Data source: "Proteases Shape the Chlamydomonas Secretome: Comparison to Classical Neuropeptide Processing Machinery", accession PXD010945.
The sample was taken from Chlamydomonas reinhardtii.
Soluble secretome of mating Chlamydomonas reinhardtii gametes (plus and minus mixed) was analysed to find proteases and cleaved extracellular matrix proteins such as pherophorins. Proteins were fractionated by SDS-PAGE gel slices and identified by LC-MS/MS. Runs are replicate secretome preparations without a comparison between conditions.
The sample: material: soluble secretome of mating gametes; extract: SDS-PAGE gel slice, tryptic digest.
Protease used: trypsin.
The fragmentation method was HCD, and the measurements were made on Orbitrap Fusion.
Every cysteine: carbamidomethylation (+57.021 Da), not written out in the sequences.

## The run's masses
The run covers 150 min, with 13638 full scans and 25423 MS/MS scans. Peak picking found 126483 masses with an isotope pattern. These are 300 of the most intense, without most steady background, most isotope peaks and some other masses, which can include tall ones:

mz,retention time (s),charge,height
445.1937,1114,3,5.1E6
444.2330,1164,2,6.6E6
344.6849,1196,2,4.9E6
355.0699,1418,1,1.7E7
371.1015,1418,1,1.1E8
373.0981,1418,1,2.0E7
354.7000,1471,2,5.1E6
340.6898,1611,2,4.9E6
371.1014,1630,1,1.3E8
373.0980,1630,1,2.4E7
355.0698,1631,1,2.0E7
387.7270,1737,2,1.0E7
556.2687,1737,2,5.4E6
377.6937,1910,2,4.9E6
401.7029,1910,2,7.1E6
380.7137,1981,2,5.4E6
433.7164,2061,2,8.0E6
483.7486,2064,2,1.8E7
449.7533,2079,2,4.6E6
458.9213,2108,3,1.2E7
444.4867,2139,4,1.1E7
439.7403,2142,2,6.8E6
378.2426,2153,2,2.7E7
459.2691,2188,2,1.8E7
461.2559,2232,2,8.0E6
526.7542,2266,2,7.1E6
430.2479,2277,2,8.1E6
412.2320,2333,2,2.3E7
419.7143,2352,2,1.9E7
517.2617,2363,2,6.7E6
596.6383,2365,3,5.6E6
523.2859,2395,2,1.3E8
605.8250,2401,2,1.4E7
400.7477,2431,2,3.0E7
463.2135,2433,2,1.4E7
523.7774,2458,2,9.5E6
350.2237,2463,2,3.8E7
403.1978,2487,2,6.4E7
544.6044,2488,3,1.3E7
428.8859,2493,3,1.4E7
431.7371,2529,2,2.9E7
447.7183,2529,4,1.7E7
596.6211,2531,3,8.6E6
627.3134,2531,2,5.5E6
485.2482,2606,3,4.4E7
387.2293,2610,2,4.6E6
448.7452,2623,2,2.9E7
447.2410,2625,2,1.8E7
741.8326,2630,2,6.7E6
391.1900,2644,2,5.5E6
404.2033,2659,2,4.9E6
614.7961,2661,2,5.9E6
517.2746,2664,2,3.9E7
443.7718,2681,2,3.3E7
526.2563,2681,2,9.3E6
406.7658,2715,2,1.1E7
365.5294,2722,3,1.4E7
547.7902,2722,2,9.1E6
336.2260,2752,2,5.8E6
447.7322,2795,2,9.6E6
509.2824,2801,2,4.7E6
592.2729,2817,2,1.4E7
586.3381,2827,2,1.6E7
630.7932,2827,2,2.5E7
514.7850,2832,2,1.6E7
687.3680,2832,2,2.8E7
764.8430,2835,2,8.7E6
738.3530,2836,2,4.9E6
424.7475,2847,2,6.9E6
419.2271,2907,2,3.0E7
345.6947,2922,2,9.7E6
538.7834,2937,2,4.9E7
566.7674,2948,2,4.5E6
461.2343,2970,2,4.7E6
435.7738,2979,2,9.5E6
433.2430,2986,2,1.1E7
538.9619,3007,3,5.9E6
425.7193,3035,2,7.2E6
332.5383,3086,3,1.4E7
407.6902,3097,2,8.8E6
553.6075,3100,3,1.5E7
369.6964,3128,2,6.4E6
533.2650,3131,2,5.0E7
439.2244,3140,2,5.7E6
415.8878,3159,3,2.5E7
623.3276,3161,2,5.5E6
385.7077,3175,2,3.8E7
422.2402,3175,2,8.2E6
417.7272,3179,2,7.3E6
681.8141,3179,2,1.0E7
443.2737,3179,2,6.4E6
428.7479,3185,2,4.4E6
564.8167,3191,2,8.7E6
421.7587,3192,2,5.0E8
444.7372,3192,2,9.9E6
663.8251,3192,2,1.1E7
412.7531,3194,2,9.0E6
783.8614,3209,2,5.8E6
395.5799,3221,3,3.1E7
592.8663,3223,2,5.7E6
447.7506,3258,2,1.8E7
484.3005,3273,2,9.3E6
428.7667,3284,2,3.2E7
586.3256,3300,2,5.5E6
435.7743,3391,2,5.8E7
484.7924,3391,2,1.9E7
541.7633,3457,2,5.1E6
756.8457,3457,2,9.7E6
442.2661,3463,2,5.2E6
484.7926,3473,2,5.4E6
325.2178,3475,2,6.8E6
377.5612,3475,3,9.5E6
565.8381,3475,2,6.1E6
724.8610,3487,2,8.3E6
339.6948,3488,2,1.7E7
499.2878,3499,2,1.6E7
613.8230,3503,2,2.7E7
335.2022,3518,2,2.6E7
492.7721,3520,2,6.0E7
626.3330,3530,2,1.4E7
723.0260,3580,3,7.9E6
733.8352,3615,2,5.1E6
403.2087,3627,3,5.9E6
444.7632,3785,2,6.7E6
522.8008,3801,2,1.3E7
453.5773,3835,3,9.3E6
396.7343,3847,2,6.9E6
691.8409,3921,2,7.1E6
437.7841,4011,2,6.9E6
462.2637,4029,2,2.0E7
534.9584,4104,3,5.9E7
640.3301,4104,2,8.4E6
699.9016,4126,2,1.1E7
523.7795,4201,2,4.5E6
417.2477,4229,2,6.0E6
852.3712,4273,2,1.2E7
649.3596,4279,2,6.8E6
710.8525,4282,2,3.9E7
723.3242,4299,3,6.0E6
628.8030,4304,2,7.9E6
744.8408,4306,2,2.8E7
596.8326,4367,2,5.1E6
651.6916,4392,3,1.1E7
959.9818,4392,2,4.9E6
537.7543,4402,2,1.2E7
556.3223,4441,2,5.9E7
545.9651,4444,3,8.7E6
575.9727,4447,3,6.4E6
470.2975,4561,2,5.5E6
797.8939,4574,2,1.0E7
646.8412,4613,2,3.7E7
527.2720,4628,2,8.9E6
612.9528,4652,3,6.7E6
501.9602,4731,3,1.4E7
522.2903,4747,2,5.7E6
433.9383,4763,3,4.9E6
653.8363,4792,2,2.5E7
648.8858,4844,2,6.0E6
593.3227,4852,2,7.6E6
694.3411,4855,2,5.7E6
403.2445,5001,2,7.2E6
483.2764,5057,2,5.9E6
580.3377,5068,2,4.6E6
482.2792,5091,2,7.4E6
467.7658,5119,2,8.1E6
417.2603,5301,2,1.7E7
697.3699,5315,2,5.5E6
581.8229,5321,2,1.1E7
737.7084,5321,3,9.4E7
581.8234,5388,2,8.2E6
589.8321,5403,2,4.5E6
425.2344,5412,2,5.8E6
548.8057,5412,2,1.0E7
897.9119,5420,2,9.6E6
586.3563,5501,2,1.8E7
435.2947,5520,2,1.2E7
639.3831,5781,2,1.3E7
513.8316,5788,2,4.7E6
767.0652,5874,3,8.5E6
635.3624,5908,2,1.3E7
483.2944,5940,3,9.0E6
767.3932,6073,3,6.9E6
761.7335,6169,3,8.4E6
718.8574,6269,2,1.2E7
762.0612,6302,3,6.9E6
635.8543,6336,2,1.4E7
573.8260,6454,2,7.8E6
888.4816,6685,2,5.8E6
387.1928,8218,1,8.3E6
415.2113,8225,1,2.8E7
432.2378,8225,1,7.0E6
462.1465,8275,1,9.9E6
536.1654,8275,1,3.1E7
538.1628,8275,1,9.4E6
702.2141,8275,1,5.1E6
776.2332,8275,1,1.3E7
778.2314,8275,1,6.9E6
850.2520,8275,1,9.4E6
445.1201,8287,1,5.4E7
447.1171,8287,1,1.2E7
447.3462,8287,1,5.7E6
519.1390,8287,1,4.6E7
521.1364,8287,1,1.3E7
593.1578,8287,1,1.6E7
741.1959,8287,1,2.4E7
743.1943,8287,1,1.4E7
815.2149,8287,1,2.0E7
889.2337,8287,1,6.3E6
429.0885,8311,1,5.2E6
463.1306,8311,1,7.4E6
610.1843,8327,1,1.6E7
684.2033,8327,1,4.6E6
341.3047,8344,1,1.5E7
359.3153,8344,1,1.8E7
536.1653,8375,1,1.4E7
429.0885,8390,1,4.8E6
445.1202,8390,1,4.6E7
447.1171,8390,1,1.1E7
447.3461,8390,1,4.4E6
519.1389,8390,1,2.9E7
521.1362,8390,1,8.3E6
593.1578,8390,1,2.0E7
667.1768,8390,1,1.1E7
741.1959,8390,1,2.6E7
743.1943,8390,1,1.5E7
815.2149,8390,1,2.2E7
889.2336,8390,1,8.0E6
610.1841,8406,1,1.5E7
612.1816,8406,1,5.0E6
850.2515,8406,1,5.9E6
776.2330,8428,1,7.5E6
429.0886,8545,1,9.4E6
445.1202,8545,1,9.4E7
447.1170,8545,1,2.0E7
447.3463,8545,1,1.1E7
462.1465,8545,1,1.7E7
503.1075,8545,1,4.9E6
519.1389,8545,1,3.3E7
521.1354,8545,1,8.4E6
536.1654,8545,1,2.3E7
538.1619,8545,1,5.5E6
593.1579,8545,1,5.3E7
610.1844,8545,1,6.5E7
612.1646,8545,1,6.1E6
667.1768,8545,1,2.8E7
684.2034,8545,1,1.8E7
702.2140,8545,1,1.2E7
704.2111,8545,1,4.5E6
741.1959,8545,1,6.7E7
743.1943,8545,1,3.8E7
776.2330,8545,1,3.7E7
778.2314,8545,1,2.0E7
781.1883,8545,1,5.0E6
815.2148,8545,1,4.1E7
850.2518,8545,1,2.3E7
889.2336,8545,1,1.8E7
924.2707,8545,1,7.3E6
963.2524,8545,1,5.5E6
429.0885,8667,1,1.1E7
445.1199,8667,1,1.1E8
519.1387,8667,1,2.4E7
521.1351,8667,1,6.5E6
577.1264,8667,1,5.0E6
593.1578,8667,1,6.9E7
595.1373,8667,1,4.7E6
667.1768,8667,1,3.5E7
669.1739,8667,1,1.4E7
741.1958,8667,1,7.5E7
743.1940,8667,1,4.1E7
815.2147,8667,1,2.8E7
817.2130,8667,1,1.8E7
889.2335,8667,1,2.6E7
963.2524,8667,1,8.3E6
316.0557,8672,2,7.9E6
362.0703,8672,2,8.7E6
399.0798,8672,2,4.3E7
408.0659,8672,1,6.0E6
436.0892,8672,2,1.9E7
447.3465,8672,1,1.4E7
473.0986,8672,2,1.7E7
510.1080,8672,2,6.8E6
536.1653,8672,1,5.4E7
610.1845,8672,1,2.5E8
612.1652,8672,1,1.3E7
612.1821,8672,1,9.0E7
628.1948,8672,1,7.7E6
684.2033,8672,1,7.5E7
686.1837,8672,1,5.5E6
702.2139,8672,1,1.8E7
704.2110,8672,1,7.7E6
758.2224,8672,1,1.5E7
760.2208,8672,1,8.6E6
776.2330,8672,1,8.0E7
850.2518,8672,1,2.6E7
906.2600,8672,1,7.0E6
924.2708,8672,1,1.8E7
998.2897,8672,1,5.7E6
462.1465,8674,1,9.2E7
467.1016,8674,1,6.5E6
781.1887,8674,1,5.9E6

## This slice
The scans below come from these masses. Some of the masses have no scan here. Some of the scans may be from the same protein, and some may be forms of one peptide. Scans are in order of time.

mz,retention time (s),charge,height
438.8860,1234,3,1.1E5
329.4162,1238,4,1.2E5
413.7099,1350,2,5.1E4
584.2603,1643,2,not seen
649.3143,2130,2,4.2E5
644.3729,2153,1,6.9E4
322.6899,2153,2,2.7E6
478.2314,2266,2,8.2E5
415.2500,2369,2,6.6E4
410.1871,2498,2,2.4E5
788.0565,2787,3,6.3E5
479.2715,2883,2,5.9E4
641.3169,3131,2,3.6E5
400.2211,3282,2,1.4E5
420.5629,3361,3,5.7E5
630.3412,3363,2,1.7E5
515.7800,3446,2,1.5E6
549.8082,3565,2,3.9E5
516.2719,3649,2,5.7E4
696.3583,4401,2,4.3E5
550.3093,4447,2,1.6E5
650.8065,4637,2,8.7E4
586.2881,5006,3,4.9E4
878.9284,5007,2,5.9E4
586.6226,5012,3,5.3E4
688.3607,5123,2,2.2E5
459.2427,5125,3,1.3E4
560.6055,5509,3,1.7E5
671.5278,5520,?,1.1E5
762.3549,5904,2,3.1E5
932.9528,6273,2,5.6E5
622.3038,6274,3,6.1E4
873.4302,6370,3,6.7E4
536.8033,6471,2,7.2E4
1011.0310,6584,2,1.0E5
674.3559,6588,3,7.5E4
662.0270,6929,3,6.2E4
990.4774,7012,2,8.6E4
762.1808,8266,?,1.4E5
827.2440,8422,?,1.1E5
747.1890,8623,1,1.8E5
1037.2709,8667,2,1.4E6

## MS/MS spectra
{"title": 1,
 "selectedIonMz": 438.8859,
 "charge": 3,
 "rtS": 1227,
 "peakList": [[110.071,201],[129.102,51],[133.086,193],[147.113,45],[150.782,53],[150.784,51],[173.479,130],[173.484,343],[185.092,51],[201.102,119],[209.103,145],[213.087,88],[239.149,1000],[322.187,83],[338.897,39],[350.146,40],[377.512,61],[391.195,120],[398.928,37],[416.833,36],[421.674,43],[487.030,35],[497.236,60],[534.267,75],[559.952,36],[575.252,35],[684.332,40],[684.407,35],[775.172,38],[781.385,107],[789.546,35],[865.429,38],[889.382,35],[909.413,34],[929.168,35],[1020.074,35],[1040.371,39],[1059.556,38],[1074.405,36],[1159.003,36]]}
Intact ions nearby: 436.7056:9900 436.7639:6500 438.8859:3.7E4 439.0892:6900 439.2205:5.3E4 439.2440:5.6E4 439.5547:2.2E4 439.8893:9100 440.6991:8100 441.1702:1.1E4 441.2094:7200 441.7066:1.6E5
Suggested sequence: LAHPDPEEHAAK
Confidence in the match: very likely, 90%
Other candidates: -
Protein: TROVE domain-containing protein (CHLRE_17g726850v5, A0A2K3CQP7)
What each peak is:
147.113	y1
684.332	y6
781.385	y7
391.195	y7(2+)
497.236	y9(2+)
377.512	y10(3+)
322.187	b3
534.267	b5
129.102	y1-18
110.071	immonium H

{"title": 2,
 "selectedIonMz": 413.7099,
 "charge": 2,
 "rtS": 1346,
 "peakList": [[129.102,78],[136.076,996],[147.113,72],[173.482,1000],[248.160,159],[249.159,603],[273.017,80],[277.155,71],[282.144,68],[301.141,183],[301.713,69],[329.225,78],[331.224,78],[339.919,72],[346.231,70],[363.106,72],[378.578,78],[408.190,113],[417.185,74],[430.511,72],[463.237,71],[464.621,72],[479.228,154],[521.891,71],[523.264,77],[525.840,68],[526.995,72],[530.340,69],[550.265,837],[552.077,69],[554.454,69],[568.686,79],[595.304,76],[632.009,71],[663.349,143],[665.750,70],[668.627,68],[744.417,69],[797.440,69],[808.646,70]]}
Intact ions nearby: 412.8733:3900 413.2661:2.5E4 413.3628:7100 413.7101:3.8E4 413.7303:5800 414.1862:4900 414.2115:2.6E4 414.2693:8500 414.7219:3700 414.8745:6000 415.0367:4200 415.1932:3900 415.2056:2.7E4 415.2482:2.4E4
Suggested sequence: YLAACTK
Confidence in the match: near certain, 99%
Other candidates: -
Protein: ATP-dependent Clp protease proteolytic subunit (CHLRE_03g204350v5, A8IXD6)
What each peak is:
147.113	y1
248.160	y2
408.190	y3
479.228	y4
550.265	y5
663.349	y6
277.155	b2
129.102	y1-18
249.159	a2
136.076	immonium Y

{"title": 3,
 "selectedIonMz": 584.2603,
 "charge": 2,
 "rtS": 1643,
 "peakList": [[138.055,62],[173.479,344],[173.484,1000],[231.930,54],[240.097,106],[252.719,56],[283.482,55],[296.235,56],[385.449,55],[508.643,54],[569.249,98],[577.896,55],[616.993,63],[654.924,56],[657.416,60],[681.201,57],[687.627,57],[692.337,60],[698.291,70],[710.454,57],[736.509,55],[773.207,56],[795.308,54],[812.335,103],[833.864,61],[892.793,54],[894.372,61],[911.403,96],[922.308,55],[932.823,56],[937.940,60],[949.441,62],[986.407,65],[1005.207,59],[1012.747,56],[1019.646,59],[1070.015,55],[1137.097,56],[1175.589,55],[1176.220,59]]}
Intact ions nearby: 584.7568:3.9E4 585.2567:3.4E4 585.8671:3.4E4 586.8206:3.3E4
Suggested sequence: AM(ox)EQAM(ox)DALR
Confidence in the match: toss-up, 60%
Other candidates: -
Protein: ABC transporter domain-containing protein (CHLRE_07g335400v5, A8JCJ9), if the peptide is right
What each peak is:
692.337	y6
949.441	y8

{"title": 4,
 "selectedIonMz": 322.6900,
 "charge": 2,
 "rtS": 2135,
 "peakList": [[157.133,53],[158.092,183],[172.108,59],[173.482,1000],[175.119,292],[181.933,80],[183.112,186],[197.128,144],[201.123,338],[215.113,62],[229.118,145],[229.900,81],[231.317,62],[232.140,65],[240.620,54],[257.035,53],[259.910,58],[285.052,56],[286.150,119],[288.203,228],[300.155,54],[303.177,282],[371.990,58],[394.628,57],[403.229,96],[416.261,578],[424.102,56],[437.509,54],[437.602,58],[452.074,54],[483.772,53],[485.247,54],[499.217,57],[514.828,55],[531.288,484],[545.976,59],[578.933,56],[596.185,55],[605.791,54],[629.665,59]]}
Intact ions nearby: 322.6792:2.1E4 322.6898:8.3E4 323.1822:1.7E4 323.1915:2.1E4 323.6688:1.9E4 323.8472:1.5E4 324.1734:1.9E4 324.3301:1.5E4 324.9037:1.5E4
Suggested sequence: LQGAGKA
Confidence in the match: very likely, 90%
Other candidates: -
Protein: SET domain-containing protein (CHLRE_03g152500v5, A0A2K3DVS8)
What each peak is:
403.229	y5
531.288	y6
201.123	y2-17

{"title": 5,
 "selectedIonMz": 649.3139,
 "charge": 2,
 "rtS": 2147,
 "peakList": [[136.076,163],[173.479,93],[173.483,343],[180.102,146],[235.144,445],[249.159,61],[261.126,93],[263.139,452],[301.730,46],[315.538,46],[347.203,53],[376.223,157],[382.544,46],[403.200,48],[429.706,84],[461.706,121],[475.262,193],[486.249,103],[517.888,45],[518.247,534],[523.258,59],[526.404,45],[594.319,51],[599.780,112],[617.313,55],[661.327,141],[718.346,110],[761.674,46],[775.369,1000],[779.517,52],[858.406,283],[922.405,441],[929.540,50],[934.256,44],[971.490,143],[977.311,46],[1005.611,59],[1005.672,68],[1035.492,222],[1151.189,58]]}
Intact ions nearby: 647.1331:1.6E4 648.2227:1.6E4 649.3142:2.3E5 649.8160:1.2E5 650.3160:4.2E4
Suggested sequence: VYIM(ox)GGGEGATAR
Confidence in the match: near certain, 99%
Other candidates: -
Protein: thermospermine synthase (SPS1m, D5LAY0)
What each peak is:
347.203	y3
475.262	y5
661.327	y7
718.346	y8
775.369	y9
922.405	y10
461.706	y10(2+)
1035.492	y11
518.247	y11(2+)
599.780	y12(2+)
263.139	b2
376.223	b3
523.258	b4
858.406	y10-64
429.706	y10-64(2+)
971.490	y11-64
486.249	y11-64(2+)
235.144	a2
617.313	prec-64(2+)
261.126	internal-IM(ox)
136.076	immonium Y

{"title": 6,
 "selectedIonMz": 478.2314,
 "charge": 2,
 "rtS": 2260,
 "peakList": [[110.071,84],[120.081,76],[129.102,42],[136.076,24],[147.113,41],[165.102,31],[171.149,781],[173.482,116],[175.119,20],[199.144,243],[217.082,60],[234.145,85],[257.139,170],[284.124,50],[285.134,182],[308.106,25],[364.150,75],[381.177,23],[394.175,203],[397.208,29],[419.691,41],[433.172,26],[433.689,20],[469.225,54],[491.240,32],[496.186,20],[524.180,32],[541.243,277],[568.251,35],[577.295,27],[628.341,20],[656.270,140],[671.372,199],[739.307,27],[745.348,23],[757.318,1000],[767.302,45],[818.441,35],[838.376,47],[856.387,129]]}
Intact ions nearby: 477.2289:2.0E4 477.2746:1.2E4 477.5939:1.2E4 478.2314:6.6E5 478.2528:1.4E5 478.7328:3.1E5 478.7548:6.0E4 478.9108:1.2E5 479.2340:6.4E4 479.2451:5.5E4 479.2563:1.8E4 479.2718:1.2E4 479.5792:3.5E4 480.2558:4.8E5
Suggested sequence: VVTDFCSK
Confidence in the match: near certain, 99%
Other candidates: -
Protein: thermospermine synthase (SPS1m, D5LAY0)
What each peak is:
147.113	y1
234.145	y2
394.175	y3
541.243	y4
656.270	y5
757.318	y6
856.387	y7
199.144	b2
129.102	y1-18
739.307	y6-18
838.376	y7-18
419.691	y7-18(2+)
397.208	b4-18
171.149	a2
469.225	prec-18(2+)
217.082	internal-TD
308.106	internal-FC
364.150	internal-TDF
524.180	internal-TDFC
120.081	immonium F

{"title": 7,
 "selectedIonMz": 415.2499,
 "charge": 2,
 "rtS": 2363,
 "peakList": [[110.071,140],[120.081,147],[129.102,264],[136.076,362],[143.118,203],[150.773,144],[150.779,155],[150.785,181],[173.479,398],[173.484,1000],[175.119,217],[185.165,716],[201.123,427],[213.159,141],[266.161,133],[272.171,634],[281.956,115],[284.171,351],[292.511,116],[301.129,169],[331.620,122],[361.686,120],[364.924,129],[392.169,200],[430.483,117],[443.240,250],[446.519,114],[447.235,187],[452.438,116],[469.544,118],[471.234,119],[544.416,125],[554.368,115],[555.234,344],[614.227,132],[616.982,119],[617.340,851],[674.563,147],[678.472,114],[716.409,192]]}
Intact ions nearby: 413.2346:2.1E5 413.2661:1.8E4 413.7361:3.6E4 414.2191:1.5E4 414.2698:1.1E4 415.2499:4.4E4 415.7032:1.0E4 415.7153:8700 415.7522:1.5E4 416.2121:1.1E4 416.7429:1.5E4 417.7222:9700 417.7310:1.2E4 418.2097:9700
Suggested sequence: LVGLYHK
Confidence in the match: very likely, 90%
Other candidates: -
Protein: NAD(P)-binding domain-containing protein (CHLRE_13g608000v5, A0A2K3D1L4)
What each peak is:
284.171	y2
447.235	y3
617.340	y5
716.409	y6
213.159	b2
129.102	y1-18
266.161	y2-18
185.165	a2
471.234	internal-GLYH
110.071	immonium H
136.076	immonium Y

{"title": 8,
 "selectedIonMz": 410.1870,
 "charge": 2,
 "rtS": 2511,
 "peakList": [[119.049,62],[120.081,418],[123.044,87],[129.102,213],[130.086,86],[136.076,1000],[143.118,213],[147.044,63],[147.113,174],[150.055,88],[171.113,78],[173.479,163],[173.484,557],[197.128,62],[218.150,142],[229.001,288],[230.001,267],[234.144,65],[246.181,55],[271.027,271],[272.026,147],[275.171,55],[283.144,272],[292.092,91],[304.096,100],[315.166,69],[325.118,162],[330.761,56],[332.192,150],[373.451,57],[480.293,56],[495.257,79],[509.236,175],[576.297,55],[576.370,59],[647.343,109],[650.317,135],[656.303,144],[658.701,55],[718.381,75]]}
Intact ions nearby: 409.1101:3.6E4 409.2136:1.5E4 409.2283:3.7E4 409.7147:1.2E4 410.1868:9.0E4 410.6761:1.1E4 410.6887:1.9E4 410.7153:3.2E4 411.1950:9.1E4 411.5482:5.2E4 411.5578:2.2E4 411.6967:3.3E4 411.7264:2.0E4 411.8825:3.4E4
Suggested sequence: (ac)-M(ox)GGPSGQK
Confidence in the match: very likely, 90%
Other candidates: -
Protein: Bms1-type G domain-containing protein (CHLRE_16g673700v5, A0A2K3CVJ5)
What each peak is:
147.113	y1
275.171	y2
332.192	y3
304.096	b3
129.102	y1-18
130.086	y1-17
315.166	y3-17

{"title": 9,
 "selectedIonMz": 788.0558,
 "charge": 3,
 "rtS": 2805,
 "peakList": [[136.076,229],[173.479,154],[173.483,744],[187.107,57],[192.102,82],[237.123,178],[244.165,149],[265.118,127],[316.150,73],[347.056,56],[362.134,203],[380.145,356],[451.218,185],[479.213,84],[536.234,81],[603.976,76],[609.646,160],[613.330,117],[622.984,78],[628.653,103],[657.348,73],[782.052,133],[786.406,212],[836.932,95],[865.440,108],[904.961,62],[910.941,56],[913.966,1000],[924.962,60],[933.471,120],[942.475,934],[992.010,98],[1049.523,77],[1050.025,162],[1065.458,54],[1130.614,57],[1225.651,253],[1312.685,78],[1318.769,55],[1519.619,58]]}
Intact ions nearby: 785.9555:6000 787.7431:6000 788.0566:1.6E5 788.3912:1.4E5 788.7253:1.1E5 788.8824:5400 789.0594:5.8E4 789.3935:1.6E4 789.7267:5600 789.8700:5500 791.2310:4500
Suggested sequence: unassigned

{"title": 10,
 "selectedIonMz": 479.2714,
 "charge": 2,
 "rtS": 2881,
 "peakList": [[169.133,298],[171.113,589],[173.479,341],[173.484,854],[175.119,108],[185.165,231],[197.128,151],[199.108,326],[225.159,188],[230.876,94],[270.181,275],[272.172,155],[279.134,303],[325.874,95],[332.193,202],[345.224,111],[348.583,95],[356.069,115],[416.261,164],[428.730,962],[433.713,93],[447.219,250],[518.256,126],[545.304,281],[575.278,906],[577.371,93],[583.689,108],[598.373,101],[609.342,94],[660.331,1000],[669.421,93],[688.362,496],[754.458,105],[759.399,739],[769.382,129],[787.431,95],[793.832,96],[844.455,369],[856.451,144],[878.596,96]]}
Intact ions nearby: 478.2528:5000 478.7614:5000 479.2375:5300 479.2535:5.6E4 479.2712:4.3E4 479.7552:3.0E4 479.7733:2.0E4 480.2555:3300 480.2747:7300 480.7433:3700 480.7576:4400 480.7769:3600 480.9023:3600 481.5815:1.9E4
Suggested sequence: IGVLGAN(deam)GAGK
Confidence in the match: near certain, 99%
Other candidates: -
Protein: ABC transporter domain-containing protein (CHLRE_07g335400v5, A8JCJ9)
What each peak is:
332.193	y4
447.219	y5
518.256	y6
575.278	y7
688.362	y8
787.431	y9
844.455	y10
171.113	b2
270.181	b3

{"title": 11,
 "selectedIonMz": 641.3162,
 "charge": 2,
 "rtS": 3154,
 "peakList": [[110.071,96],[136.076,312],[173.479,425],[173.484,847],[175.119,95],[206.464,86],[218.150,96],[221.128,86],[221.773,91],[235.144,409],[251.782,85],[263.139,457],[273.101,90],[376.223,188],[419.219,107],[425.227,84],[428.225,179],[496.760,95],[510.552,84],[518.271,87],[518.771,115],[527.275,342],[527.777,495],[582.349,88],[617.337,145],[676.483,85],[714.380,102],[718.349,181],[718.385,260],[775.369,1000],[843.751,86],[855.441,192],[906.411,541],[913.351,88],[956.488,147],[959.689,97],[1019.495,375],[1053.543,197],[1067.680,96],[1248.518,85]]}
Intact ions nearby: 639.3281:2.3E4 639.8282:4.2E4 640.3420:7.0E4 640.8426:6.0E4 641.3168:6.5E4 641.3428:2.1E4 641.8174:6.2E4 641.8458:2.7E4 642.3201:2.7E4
Compared with scan 5, this peptide measures about 16.00 Da lighter. The peaks in common include that scan's b2, b3, y8 and y9. Shifted by that mass: scan 5's y10 to 906.411, y11 to 1019.495.
Suggested sequence: VYIMGGGEGATAR
Confidence in the match: very likely, 90%
Other candidates: -
Protein: thermospermine synthase (SPS1m, D5LAY0)
What each peak is:
175.119	y1
718.349	y8
775.369	y9
906.411	y10
1019.495	y11
263.139	b2
376.223	b3
235.144	a2
136.076	immonium Y

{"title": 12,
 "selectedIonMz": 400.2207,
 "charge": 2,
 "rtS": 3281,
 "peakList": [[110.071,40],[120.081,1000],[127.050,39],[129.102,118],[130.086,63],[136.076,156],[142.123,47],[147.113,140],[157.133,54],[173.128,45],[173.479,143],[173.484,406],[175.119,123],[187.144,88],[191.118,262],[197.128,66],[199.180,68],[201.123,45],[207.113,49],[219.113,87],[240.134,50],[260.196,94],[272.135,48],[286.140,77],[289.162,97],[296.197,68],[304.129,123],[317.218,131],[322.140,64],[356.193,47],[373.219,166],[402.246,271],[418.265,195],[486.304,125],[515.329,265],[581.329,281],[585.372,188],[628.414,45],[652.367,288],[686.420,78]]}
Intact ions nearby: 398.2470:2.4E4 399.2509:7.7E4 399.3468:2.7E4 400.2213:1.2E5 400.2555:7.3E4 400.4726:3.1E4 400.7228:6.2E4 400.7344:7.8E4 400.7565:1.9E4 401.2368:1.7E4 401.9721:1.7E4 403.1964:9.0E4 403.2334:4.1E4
Suggested sequence: FAYTGLK
Confidence in the match: near certain, 99%
Other candidates: -
Protein: YchJ-like middle NTF2-like domain-containing protein (CHLRE_16g683081v5, A0A2K3CU22)
What each peak is:
147.113	y1
260.196	y2
317.218	y3
418.265	y4
581.329	y5
652.367	y6
219.113	b2
129.102	y1-18
130.086	y1-17
201.123	y4-17(2+)
191.118	a2
304.129	internal-YTG-18
322.140	internal-YTG
120.081	immonium F
136.076	immonium Y

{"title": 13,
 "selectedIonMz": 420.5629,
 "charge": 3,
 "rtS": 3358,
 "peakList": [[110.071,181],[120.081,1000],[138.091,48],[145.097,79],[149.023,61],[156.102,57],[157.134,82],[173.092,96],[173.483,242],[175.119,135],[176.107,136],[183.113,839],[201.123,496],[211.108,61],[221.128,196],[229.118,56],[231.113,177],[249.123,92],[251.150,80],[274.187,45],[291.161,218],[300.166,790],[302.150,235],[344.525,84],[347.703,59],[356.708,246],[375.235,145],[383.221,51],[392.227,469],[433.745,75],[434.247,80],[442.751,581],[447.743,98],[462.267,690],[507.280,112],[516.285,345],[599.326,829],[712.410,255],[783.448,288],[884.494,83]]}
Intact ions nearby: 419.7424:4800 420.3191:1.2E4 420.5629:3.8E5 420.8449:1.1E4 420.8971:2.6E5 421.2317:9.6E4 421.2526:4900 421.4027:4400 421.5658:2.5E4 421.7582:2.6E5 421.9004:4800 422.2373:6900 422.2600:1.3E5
Suggested sequence: EVFTAIHSTVR
Confidence in the match: near certain, 99%
Other candidates: -
Protein: thermospermine synthase (SPS1m, D5LAY0)
What each peak is:
175.119	y1
274.187	y2
375.235	y3
462.267	y4
599.326	y5
300.166	y5(2+)
712.410	y6
356.708	y6(2+)
783.448	y7
392.227	y7(2+)
884.494	y8
442.751	y8(2+)
516.285	y9(2+)
344.525	y9(3+)
229.118	b2
291.161	y5-18(2+)
347.703	y6-18(2+)
383.221	y7-18(2+)
433.745	y8-18(2+)
507.280	y9-18(2+)
211.108	b2-18
201.123	a2
145.097	internal-TA-28
173.092	internal-TA
221.128	internal-FT-28
231.113	internal-FT-18
249.123	internal-FT
251.150	internal-IH
110.071	immonium H
120.081	immonium F
434.247	y8-18(2+) isotope

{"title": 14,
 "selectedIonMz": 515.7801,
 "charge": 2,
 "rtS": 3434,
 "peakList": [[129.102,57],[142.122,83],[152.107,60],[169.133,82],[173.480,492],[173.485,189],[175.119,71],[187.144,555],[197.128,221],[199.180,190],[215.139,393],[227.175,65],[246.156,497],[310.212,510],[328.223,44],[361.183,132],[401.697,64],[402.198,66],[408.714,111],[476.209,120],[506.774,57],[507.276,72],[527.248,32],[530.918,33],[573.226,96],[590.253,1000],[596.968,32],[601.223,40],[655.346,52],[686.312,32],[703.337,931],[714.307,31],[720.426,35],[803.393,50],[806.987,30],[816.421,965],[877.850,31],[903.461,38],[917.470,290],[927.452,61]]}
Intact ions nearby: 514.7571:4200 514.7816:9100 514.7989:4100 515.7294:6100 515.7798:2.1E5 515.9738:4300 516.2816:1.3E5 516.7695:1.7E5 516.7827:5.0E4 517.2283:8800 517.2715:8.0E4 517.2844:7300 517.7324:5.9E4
Suggested sequence: LTLINDDAR
Confidence in the match: near certain, 99%
Other candidates: -
Protein: thermospermine synthase (SPS1m, D5LAY0)
What each peak is:
175.119	y1
246.156	y2
361.183	y3
476.209	y4
590.253	y5
703.337	y6
816.421	y7
408.714	y7(2+)
917.470	y8
215.139	b2
328.223	b3
573.226	y5-17
686.312	y6-17
197.128	b2-18
310.212	b3-18
187.144	a2
506.774	prec-18(2+)
199.180	internal-LI-28
227.175	internal-LI
507.276	prec-18(2+) isotope

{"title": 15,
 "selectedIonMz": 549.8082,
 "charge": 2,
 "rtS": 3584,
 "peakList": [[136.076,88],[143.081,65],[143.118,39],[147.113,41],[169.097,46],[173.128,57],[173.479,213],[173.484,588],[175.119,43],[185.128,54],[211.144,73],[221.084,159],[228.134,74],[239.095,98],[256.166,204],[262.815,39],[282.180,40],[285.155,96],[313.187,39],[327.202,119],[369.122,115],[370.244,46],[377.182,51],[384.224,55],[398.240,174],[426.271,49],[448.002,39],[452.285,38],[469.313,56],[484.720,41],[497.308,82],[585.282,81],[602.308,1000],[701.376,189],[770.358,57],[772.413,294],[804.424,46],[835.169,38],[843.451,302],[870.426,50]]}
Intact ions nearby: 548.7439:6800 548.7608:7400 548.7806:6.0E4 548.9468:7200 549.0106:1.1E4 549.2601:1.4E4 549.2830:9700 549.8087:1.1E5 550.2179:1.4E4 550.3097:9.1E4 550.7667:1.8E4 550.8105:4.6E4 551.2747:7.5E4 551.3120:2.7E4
Suggested sequence: AALAAVPAVCR
Confidence in the match: near certain, 99%
Other candidates: -
Protein: TROVE domain-containing protein (CHLRE_17g726850v5, A0A2K3CQP7)
What each peak is:
175.119	y1
602.308	y5
701.376	y6
772.413	y7
843.451	y8
143.081	b2
256.166	b3
327.202	b4
398.240	b5
497.308	b6
585.282	y5-17
370.244	a5
469.313	a6
169.097	internal-PA
185.128	internal-AL

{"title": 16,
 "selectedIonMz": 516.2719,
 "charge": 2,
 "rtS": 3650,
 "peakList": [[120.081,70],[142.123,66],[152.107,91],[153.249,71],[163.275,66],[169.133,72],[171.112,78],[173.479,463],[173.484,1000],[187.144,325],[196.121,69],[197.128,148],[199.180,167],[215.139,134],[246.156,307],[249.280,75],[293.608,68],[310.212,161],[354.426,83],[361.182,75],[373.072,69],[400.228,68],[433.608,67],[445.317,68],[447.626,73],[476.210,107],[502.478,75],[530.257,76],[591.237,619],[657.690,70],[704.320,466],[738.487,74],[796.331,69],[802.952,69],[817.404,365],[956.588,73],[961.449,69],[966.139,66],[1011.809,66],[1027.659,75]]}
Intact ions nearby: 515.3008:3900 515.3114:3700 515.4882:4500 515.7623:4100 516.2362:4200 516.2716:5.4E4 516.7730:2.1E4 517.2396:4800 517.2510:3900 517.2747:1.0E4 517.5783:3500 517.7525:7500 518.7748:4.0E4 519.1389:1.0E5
Compared with scan 14, the neutral mass is about 0.98 Da heavier. Recurring here: that scan's b2, y2, y3 and y4. Shifted by that mass: that scan's y5 to 591.237, y6 to 704.320, y7 to 817.404.
Suggested sequence: LTLIN(deam)DDAR
Confidence in the match: near certain, 99%
Other candidates: -
Protein: thermospermine synthase (SPS1m, D5LAY0)
What each peak is:
246.156	y2
361.182	y3
476.210	y4
591.237	y5
704.320	y6
817.404	y7
215.139	b2
197.128	b2-18
310.212	b3-18
187.144	a2

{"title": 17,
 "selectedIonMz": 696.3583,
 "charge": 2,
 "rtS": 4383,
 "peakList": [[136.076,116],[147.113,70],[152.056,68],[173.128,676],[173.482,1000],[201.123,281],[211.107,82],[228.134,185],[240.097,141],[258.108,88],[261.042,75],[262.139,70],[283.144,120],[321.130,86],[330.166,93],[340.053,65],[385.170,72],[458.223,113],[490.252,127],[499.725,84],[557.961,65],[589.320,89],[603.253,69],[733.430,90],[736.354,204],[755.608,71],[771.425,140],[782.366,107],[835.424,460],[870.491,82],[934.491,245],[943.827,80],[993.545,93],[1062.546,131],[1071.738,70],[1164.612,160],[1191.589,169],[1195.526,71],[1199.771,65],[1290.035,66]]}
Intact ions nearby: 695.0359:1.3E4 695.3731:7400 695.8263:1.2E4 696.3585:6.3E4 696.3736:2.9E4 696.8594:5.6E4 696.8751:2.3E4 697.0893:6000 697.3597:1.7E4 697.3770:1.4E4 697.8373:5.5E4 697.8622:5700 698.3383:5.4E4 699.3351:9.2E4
Suggested sequence: TVEQVVM(ox)VDIDK
Confidence in the match: near certain, 99%
Other candidates: -
Protein: thermospermine synthase (SPS1m, D5LAY0)
What each peak is:
147.113	y1
262.139	y2
490.252	y4
589.320	y5
736.354	y6
835.424	y7
934.491	y8
1062.546	y9
1191.589	y10
201.123	b2
330.166	b3
458.223	b4
771.425	y7-64
870.491	y8-64
173.128	a2
228.134	internal-QV
240.097	internal-EQ-18
258.108	internal-EQ

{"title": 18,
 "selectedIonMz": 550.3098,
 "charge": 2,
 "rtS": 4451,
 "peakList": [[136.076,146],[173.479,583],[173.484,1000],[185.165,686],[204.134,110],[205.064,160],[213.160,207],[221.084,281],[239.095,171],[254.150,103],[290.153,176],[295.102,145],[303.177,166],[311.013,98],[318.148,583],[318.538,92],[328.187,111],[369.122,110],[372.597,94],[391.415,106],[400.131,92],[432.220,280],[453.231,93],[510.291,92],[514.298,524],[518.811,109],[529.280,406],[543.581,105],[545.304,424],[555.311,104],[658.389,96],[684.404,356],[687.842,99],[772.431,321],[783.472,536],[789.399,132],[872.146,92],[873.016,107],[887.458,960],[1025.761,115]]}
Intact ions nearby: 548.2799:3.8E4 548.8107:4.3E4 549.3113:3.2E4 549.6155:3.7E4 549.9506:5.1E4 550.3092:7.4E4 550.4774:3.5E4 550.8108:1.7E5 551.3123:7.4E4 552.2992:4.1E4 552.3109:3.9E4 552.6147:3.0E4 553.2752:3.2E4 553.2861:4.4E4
Suggested sequence: LVDNLLEAGR
Confidence in the match: near certain, 99%
Other candidates: -
Protein: Autophagy-related protein 3 (CHLRE_02g102350v5, A8I4N9)
What each peak is:
303.177	y3
432.220	y4
545.304	y5
658.389	y6
772.431	y7
887.458	y8
213.160	b2
328.187	b3
555.311	b5
185.165	a2
Probably co-isolated: M(ox)GIVGLPNVGK (2+), giving y2 204.134, b2 205.064, b3 318.148, y5 514.298, y7 684.404, y8 783.472

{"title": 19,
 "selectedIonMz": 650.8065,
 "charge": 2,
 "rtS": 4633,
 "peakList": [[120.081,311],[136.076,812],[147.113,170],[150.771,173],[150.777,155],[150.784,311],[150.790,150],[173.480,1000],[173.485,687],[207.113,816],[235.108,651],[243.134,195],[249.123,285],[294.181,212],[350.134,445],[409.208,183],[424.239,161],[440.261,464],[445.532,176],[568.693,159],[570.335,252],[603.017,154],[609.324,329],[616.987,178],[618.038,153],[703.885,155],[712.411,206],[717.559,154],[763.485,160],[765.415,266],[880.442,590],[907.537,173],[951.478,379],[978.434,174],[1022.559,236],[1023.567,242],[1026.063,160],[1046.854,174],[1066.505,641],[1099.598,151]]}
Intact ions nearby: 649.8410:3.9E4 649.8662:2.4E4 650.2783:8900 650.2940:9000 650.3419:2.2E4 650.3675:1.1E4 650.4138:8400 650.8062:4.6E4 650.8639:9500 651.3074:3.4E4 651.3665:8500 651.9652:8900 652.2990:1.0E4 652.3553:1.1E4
Suggested sequence: YADADGVSLDFK
Confidence in the match: near certain, 99%
Other candidates: -
Protein: Uncharacterized protein (CHLRE_01g001100v5, A0A2K3E4N7)
What each peak is:
147.113	y1
294.181	y2
409.208	y3
609.324	y5
765.415	y7
880.442	y8
951.478	y9
1066.505	y10
235.108	b2
350.134	b3
207.113	a2
120.081	immonium F
136.076	immonium Y

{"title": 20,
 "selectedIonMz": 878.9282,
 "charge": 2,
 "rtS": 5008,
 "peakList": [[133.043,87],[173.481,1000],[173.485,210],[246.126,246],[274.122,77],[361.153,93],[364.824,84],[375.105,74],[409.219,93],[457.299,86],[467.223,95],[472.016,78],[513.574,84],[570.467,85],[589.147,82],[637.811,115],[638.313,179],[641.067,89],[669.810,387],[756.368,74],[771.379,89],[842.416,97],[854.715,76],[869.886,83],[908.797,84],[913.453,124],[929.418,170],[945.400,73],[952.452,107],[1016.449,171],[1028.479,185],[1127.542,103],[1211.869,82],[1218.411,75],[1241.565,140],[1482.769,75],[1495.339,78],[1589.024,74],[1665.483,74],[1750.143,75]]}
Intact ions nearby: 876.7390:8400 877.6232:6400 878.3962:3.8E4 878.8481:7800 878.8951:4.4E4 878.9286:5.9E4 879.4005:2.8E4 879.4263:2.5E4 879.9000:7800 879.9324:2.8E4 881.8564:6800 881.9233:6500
Suggested sequence: VSIGSDAVDAAQAYYAR
Confidence in the match: very likely, 90%
Other candidates: -
Protein: Uncharacterized protein (CHLRE_11g481500v5, A0A2K3D8R8)
What each peak is:
409.219	y3
771.379	y6
842.416	y7
913.453	y8
1028.479	y9
1127.542	y10

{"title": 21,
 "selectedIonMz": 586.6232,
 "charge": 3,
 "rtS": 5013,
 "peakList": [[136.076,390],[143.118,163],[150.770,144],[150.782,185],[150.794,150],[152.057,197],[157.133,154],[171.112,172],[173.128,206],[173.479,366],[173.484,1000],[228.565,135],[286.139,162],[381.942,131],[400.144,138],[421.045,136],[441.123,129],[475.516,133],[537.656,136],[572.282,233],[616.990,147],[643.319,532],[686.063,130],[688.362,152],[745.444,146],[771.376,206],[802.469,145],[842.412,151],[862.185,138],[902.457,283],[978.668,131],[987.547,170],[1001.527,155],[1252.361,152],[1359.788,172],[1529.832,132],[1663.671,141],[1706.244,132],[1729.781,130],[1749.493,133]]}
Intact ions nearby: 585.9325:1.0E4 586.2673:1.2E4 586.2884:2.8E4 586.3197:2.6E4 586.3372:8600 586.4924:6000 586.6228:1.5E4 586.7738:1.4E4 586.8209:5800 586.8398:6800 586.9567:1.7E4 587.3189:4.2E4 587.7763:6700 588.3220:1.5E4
Suggested sequence: VSIGSDAVDAAQAYYAR with an M+1 precursor
Confidence in the match: very likely, 90%
Other candidates: -
Protein: Uncharacterized protein (CHLRE_11g481500v5, A0A2K3D8R8)
What each peak is:
572.282	y4
643.319	y5
771.376	y6
842.412	y7
136.076	immonium Y

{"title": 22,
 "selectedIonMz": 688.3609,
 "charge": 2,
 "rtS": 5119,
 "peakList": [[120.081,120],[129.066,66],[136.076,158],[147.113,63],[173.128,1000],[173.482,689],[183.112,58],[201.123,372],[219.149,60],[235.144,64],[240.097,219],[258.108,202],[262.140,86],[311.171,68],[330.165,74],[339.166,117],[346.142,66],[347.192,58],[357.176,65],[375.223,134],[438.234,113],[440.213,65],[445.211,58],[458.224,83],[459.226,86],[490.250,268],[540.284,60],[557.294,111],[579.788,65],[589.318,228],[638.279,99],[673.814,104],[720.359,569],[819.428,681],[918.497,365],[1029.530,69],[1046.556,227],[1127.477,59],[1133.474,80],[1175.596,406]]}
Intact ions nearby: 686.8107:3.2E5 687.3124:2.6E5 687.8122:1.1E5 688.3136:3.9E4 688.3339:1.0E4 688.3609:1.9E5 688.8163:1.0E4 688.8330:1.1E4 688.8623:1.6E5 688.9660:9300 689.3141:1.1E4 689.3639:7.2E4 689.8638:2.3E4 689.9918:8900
Against scan 17, this peptide measures about 15.99 Da lighter. Recurring here: that scan's b2, b3, b4, y1, y2, y4 and y5. Moved by the same mass: scan 17's y6 to 720.359, y7 to 819.428, y8 to 918.497, y9 to 1046.556, y10 to 1175.596.
Suggested sequence: TVEQVVMVDIDK
Confidence in the match: near certain, 99%
Other candidates: -
Protein: thermospermine synthase (SPS1m, D5LAY0)
What each peak is:
147.113	y1
262.140	y2
375.223	y3
490.250	y4
589.318	y5
720.359	y6
819.428	y7
918.497	y8
1046.556	y9
1175.596	y10
201.123	b2
330.165	b3
458.224	b4
557.294	b5
1029.530	y9-17
579.788	y10-17(2+)
183.112	b2-18
440.213	b4-18
173.128	a2
240.097	internal-EQ-18
258.108	internal-EQ
339.166	internal-VEQ-18
346.142	internal-MVD
357.176	internal-VEQ
445.211	internal-VMVD
459.226	internal-MVDI

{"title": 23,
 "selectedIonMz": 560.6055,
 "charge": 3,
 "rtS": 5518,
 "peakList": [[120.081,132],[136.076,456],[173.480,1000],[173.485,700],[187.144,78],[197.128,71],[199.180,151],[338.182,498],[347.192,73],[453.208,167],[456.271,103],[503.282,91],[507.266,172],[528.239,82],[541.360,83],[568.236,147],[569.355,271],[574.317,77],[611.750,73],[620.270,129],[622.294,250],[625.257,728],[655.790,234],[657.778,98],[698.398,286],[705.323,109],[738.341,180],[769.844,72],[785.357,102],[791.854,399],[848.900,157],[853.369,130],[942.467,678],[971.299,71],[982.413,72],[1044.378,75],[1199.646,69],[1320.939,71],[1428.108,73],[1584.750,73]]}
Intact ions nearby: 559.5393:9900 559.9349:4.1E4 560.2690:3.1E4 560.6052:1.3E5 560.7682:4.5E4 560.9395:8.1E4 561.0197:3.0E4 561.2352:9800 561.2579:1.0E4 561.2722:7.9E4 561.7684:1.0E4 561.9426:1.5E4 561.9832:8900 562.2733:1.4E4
Suggested sequence: RLWLEEDLGDDYR
Confidence in the match: near certain, 99%
Other candidates: -
Protein: thermospermine synthase (SPS1m, D5LAY0)
What each peak is:
338.182	y2
453.208	y3
568.236	y4
625.257	y5
738.341	y6
853.369	y7
982.413	y8
456.271	b3
569.355	b4
698.398	b5
942.467	b7
541.360	a4
136.076	immonium Y

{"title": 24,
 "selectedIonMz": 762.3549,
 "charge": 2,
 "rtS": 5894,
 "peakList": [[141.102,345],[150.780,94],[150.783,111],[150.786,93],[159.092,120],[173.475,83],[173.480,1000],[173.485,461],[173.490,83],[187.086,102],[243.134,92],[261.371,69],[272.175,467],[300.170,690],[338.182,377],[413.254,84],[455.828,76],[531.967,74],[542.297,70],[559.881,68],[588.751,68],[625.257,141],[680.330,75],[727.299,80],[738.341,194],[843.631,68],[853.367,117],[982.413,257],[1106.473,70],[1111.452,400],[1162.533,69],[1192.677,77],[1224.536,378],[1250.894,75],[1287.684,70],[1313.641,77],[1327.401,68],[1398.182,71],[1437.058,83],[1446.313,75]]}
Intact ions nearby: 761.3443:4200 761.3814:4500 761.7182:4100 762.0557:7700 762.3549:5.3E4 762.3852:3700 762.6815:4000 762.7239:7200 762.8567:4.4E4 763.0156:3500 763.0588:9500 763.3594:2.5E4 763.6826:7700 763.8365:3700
Relative to scan 23, the neutral mass is about 156.10 Da lighter. Shared peaks include that scan's y2, y5, y6, y7 and y8. Moved by the same mass: scan 23's b3 to 300.170 (b2 here), b4 to 413.254 (b3 here), b5 to 542.297 (b4 here).
Suggested sequence: LWLEEDLGDDYR
Confidence in the match: near certain, 99%
Other candidates: -
Protein: thermospermine synthase (SPS1m, D5LAY0)
What each peak is:
338.182	y2
625.257	y5
738.341	y6
853.367	y7
982.413	y8
1111.452	y9
1224.536	y10
300.170	b2
413.254	b3
542.297	b4
272.175	a2
243.134	internal-LE
159.092	immonium W

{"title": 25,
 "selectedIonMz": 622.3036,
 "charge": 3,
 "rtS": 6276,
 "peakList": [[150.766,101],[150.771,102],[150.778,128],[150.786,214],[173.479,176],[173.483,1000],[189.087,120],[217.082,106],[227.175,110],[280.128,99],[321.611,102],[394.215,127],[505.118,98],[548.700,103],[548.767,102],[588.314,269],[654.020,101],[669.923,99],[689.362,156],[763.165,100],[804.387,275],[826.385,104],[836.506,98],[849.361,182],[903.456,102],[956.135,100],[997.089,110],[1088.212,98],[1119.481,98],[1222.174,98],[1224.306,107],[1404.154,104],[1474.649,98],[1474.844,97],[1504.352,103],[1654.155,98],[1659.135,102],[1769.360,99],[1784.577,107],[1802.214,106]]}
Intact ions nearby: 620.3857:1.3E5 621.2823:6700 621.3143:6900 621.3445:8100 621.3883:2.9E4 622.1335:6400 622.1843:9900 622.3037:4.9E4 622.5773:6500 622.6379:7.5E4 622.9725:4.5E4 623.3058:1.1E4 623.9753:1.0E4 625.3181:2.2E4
Suggested sequence: SEFQEIDLVDTPTWGK
Confidence in the match: very likely, 90%
Other candidates: -
Protein: thermospermine synthase (SPS1m, D5LAY0)
What each peak is:
588.314	y5
689.362	y6
804.387	y7
903.456	y8
217.082	b2
849.361	b7
189.087	a2

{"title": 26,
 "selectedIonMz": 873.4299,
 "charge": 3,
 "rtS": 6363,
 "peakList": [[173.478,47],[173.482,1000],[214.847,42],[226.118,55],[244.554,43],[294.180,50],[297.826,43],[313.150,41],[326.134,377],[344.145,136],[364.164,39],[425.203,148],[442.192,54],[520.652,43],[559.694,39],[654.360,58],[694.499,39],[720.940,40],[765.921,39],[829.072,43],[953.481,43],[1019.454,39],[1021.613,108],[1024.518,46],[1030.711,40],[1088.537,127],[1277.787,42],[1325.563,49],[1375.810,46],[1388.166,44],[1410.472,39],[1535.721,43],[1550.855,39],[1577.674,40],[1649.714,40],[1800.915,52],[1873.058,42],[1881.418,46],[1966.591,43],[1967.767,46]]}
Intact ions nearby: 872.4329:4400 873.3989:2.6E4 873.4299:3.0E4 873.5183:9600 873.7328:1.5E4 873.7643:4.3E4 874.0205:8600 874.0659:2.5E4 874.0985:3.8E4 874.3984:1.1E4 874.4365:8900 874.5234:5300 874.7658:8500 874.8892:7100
Suggested sequence: (ac)-AETVPQSEPISADQVANNAGGFVFK
Confidence in the match: very likely, 90%
Other candidates: -
Protein: a variant or close relative of TROVE domain-containing protein (CHLRE_17g726850v5, A0A2K3CQP7)
What each peak is:
294.180	y2
654.360	y6
953.481	y9
1024.518	y10
1088.537	y21(2+)
344.145	b3
326.134	b3-18
425.203	b4-18
313.150	internal-PQS
442.192	internal-PQSE

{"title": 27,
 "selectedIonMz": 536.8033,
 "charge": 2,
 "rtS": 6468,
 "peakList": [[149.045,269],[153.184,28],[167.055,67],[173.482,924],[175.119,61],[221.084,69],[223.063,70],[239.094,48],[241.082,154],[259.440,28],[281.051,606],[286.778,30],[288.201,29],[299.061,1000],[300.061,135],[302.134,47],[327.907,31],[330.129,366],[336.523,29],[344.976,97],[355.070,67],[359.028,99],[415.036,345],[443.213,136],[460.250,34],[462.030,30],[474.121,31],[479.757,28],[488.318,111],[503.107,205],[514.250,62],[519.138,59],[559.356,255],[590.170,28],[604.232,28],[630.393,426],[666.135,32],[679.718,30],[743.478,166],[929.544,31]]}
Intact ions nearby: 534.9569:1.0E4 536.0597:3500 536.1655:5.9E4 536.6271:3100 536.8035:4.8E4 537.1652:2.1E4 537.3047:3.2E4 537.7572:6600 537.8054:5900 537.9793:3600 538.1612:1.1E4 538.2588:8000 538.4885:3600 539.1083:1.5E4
Suggested sequence: (ac)-TDALAASLLR
Confidence in the match: near certain, 99%
Other candidates: -
Protein: E2 ubiquitin-conjugating enzyme (CHLRE_12g546650v5, A8IYA3)
What each peak is:
175.119	y1
288.201	y2
488.318	y4
559.356	y5
630.393	y6
743.478	y7
929.544	y9
330.129	b3
443.213	b4
514.250	b5
241.082	b2-18
302.134	a3

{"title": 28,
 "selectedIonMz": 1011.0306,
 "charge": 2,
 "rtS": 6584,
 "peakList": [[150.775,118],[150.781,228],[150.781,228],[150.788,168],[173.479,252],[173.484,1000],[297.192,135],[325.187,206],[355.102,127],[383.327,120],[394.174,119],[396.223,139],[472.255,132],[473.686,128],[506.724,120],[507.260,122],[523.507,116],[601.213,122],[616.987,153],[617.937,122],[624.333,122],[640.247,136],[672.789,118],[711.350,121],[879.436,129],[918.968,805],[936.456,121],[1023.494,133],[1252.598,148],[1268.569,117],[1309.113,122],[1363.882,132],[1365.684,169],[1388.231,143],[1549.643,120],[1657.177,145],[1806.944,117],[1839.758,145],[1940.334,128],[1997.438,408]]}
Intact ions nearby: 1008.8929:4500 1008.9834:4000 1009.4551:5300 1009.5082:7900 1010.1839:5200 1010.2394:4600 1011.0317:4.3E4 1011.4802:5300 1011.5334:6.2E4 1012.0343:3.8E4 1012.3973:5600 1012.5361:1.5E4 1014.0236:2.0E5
Suggested sequence: LAPGGIFITQSGPAGFLSCK
Confidence in the match: near certain, 99%
Other candidates: -
Protein: thermospermine synthase (SPS1m, D5LAY0)
What each peak is:
394.174	y3
507.260	y4
711.350	y6
879.436	y8
936.456	y9
1023.494	y10
1252.598	y12
1365.684	y13
918.968	y18(2+)
396.223	b5
325.187	internal-PGGI
472.255	internal-PGGIF

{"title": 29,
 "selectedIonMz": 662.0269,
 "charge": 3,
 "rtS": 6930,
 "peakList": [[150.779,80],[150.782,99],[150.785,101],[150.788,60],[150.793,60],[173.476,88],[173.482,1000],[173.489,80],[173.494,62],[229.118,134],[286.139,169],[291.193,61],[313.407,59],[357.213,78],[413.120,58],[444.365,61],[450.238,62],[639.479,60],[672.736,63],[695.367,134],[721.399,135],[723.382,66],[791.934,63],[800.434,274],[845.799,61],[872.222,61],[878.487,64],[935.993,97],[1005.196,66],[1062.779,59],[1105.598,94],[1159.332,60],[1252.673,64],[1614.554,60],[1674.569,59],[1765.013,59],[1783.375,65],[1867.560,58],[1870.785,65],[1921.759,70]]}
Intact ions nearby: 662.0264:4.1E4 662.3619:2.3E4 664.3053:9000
Suggested sequence: LDGVPLHFLDGVTFQGLR
Confidence in the match: very likely, 90%
Other candidates: -
Protein: thermospermine synthase (SPS1m, D5LAY0)
What each peak is:
721.399	y6
1105.598	y10
1252.673	y11
695.367	y12(2+)
800.434	y14(2+)
878.487	y16(2+)
935.993	y17(2+)
229.118	b2
286.139	b3
723.382	internal-PLHFLD

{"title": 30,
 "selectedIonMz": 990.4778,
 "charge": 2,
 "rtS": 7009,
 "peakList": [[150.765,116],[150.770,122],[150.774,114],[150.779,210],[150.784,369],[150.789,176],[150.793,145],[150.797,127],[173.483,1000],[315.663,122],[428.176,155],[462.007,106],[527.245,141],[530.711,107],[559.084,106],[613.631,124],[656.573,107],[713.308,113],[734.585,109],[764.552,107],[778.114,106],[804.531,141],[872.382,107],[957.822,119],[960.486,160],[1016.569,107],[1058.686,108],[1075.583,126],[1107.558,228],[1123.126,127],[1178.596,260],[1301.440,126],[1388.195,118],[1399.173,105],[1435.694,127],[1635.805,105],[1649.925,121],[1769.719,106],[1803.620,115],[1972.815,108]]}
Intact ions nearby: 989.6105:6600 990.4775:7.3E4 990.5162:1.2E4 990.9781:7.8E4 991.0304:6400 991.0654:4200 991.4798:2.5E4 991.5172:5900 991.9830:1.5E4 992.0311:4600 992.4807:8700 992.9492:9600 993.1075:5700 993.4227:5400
Suggested sequence: TESGAVDAAAFAAWLDAASR
Confidence in the match: toss-up, 60%
Other candidates: -
Protein: TROVE domain-containing protein (CHLRE_17g726850v5, A0A2K3CQP7), if the peptide is right
What each peak is:
960.486	y9
1107.558	y10
1178.596	y11
1435.694	y14
428.176	b5-18
527.245	b6-18
713.308	b8-18

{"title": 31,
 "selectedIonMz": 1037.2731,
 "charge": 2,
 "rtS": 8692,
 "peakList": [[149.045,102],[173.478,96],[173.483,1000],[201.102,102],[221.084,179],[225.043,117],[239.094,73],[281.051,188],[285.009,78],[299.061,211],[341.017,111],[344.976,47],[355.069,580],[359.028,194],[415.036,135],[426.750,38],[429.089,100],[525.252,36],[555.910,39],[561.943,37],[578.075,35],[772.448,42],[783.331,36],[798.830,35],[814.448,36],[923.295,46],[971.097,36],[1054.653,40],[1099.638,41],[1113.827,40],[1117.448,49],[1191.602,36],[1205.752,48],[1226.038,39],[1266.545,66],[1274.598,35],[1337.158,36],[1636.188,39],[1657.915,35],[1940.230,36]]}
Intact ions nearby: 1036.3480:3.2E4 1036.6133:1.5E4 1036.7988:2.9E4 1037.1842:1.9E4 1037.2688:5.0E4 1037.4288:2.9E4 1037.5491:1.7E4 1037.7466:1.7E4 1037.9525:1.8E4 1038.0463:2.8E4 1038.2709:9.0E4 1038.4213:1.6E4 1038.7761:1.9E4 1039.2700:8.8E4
Suggested sequence: unidentified

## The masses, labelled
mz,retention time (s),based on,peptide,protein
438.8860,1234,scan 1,LAHPDPEEHAAK,TROVE domain-containing protein (A0A2K3CQP7)
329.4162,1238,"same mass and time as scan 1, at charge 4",LAHPDPEEHAAK,TROVE domain-containing protein (A0A2K3CQP7)
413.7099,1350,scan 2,YLAACTK,ATP-dependent Clp protease proteolytic subunit (A8IXD6)
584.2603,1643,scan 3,AM(ox)EQAM(ox)DALR (uncertain),"ABC transporter domain-containing protein (A8JCJ9), if the peptide is right"
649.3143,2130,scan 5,VYIM(ox)GGGEGATAR,SPS1m
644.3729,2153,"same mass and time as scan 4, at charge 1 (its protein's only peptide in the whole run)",LQGAGKA,SET domain-containing protein (A0A2K3DVS8) (rests on one peptide)
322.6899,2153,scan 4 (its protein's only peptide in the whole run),LQGAGKA,SET domain-containing protein (A0A2K3DVS8) (rests on one peptide)
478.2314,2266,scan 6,VVTDFCSK,SPS1m
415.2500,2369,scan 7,LVGLYHK,NAD(P)-binding domain-containing protein (A0A2K3D1L4)
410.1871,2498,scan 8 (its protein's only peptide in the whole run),(ac)-M(ox)GGPSGQK,Bms1-type G domain-containing protein (A0A2K3CVJ5) (rests on one peptide)
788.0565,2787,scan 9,unknown,-
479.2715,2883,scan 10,IGVLGAN(deam)GAGK,ABC transporter domain-containing protein (A8JCJ9)
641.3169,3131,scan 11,VYIMGGGEGATAR,SPS1m
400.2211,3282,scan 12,FAYTGLK,YchJ-like middle NTF2-like domain-containing protein (A0A2K3CU22)
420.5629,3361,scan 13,EVFTAIHSTVR,SPS1m
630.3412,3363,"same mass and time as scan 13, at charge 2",EVFTAIHSTVR,SPS1m
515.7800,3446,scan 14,LTLINDDAR,SPS1m
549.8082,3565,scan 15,AALAAVPAVCR,TROVE domain-containing protein (A0A2K3CQP7)
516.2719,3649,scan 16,LTLIN(deam)DDAR,SPS1m
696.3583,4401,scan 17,TVEQVVM(ox)VDIDK,SPS1m
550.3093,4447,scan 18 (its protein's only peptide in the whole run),LVDNLLEAGR,Autophagy-related protein 3 (A8I4N9) (rests on one peptide)
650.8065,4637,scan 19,YADADGVSLDFK,Uncharacterized protein (A0A2K3E4N7)
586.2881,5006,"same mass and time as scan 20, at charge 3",VSIGSDAVDAAQAYYAR,Uncharacterized protein (A0A2K3D8R8)
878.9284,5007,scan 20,VSIGSDAVDAAQAYYAR,Uncharacterized protein (A0A2K3D8R8)
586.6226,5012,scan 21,VSIGSDAVDAAQAYYAR with an M+1 precursor,Uncharacterized protein (A0A2K3D8R8)
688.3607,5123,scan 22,TVEQVVMVDIDK,SPS1m
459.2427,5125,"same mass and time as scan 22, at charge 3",TVEQVVMVDIDK,SPS1m
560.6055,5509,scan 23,RLWLEEDLGDDYR,SPS1m
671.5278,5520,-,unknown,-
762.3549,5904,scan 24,LWLEEDLGDDYR,SPS1m
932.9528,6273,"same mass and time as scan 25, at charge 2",SEFQEIDLVDTPTWGK,SPS1m
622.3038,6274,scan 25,SEFQEIDLVDTPTWGK,SPS1m
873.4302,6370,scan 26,(ac)-AETVPQSEPISADQVANNAGGFVFK,a variant or close relative of TROVE domain-containing protein (A0A2K3CQP7)
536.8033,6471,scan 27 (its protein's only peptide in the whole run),(ac)-TDALAASLLR,E2 ubiquitin-conjugating enzyme (A8IYA3) (rests on one peptide)
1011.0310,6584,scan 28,LAPGGIFITQSGPAGFLSCK,SPS1m
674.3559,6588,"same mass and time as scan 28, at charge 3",LAPGGIFITQSGPAGFLSCK,SPS1m
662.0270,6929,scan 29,LDGVPLHFLDGVTFQGLR,SPS1m
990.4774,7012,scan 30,TESGAVDAAAFAAWLDAASR (uncertain),"TROVE domain-containing protein (A0A2K3CQP7), if the peptide is right"
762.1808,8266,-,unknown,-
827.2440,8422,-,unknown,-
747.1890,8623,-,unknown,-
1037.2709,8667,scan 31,unknown,-

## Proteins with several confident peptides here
- Scans 1, 15 and 26: 3 peptides of TROVE domain-containing protein (CHLRE_17g726850v5, A0A2K3CQP7) or of its close relatives. Scan 30 may belong here too.
- Scans 5, 6, 11, 13, 14, 16, 17, 22, 23, 24, 25, 28 and 29: 10 peptides of thermospermine synthase (SPS1m, D5LAY0). These scans cover residues 7-19, 33-48, 84-96, 103-122, 136-144, 188-218 and 265-282 of its 314 residues.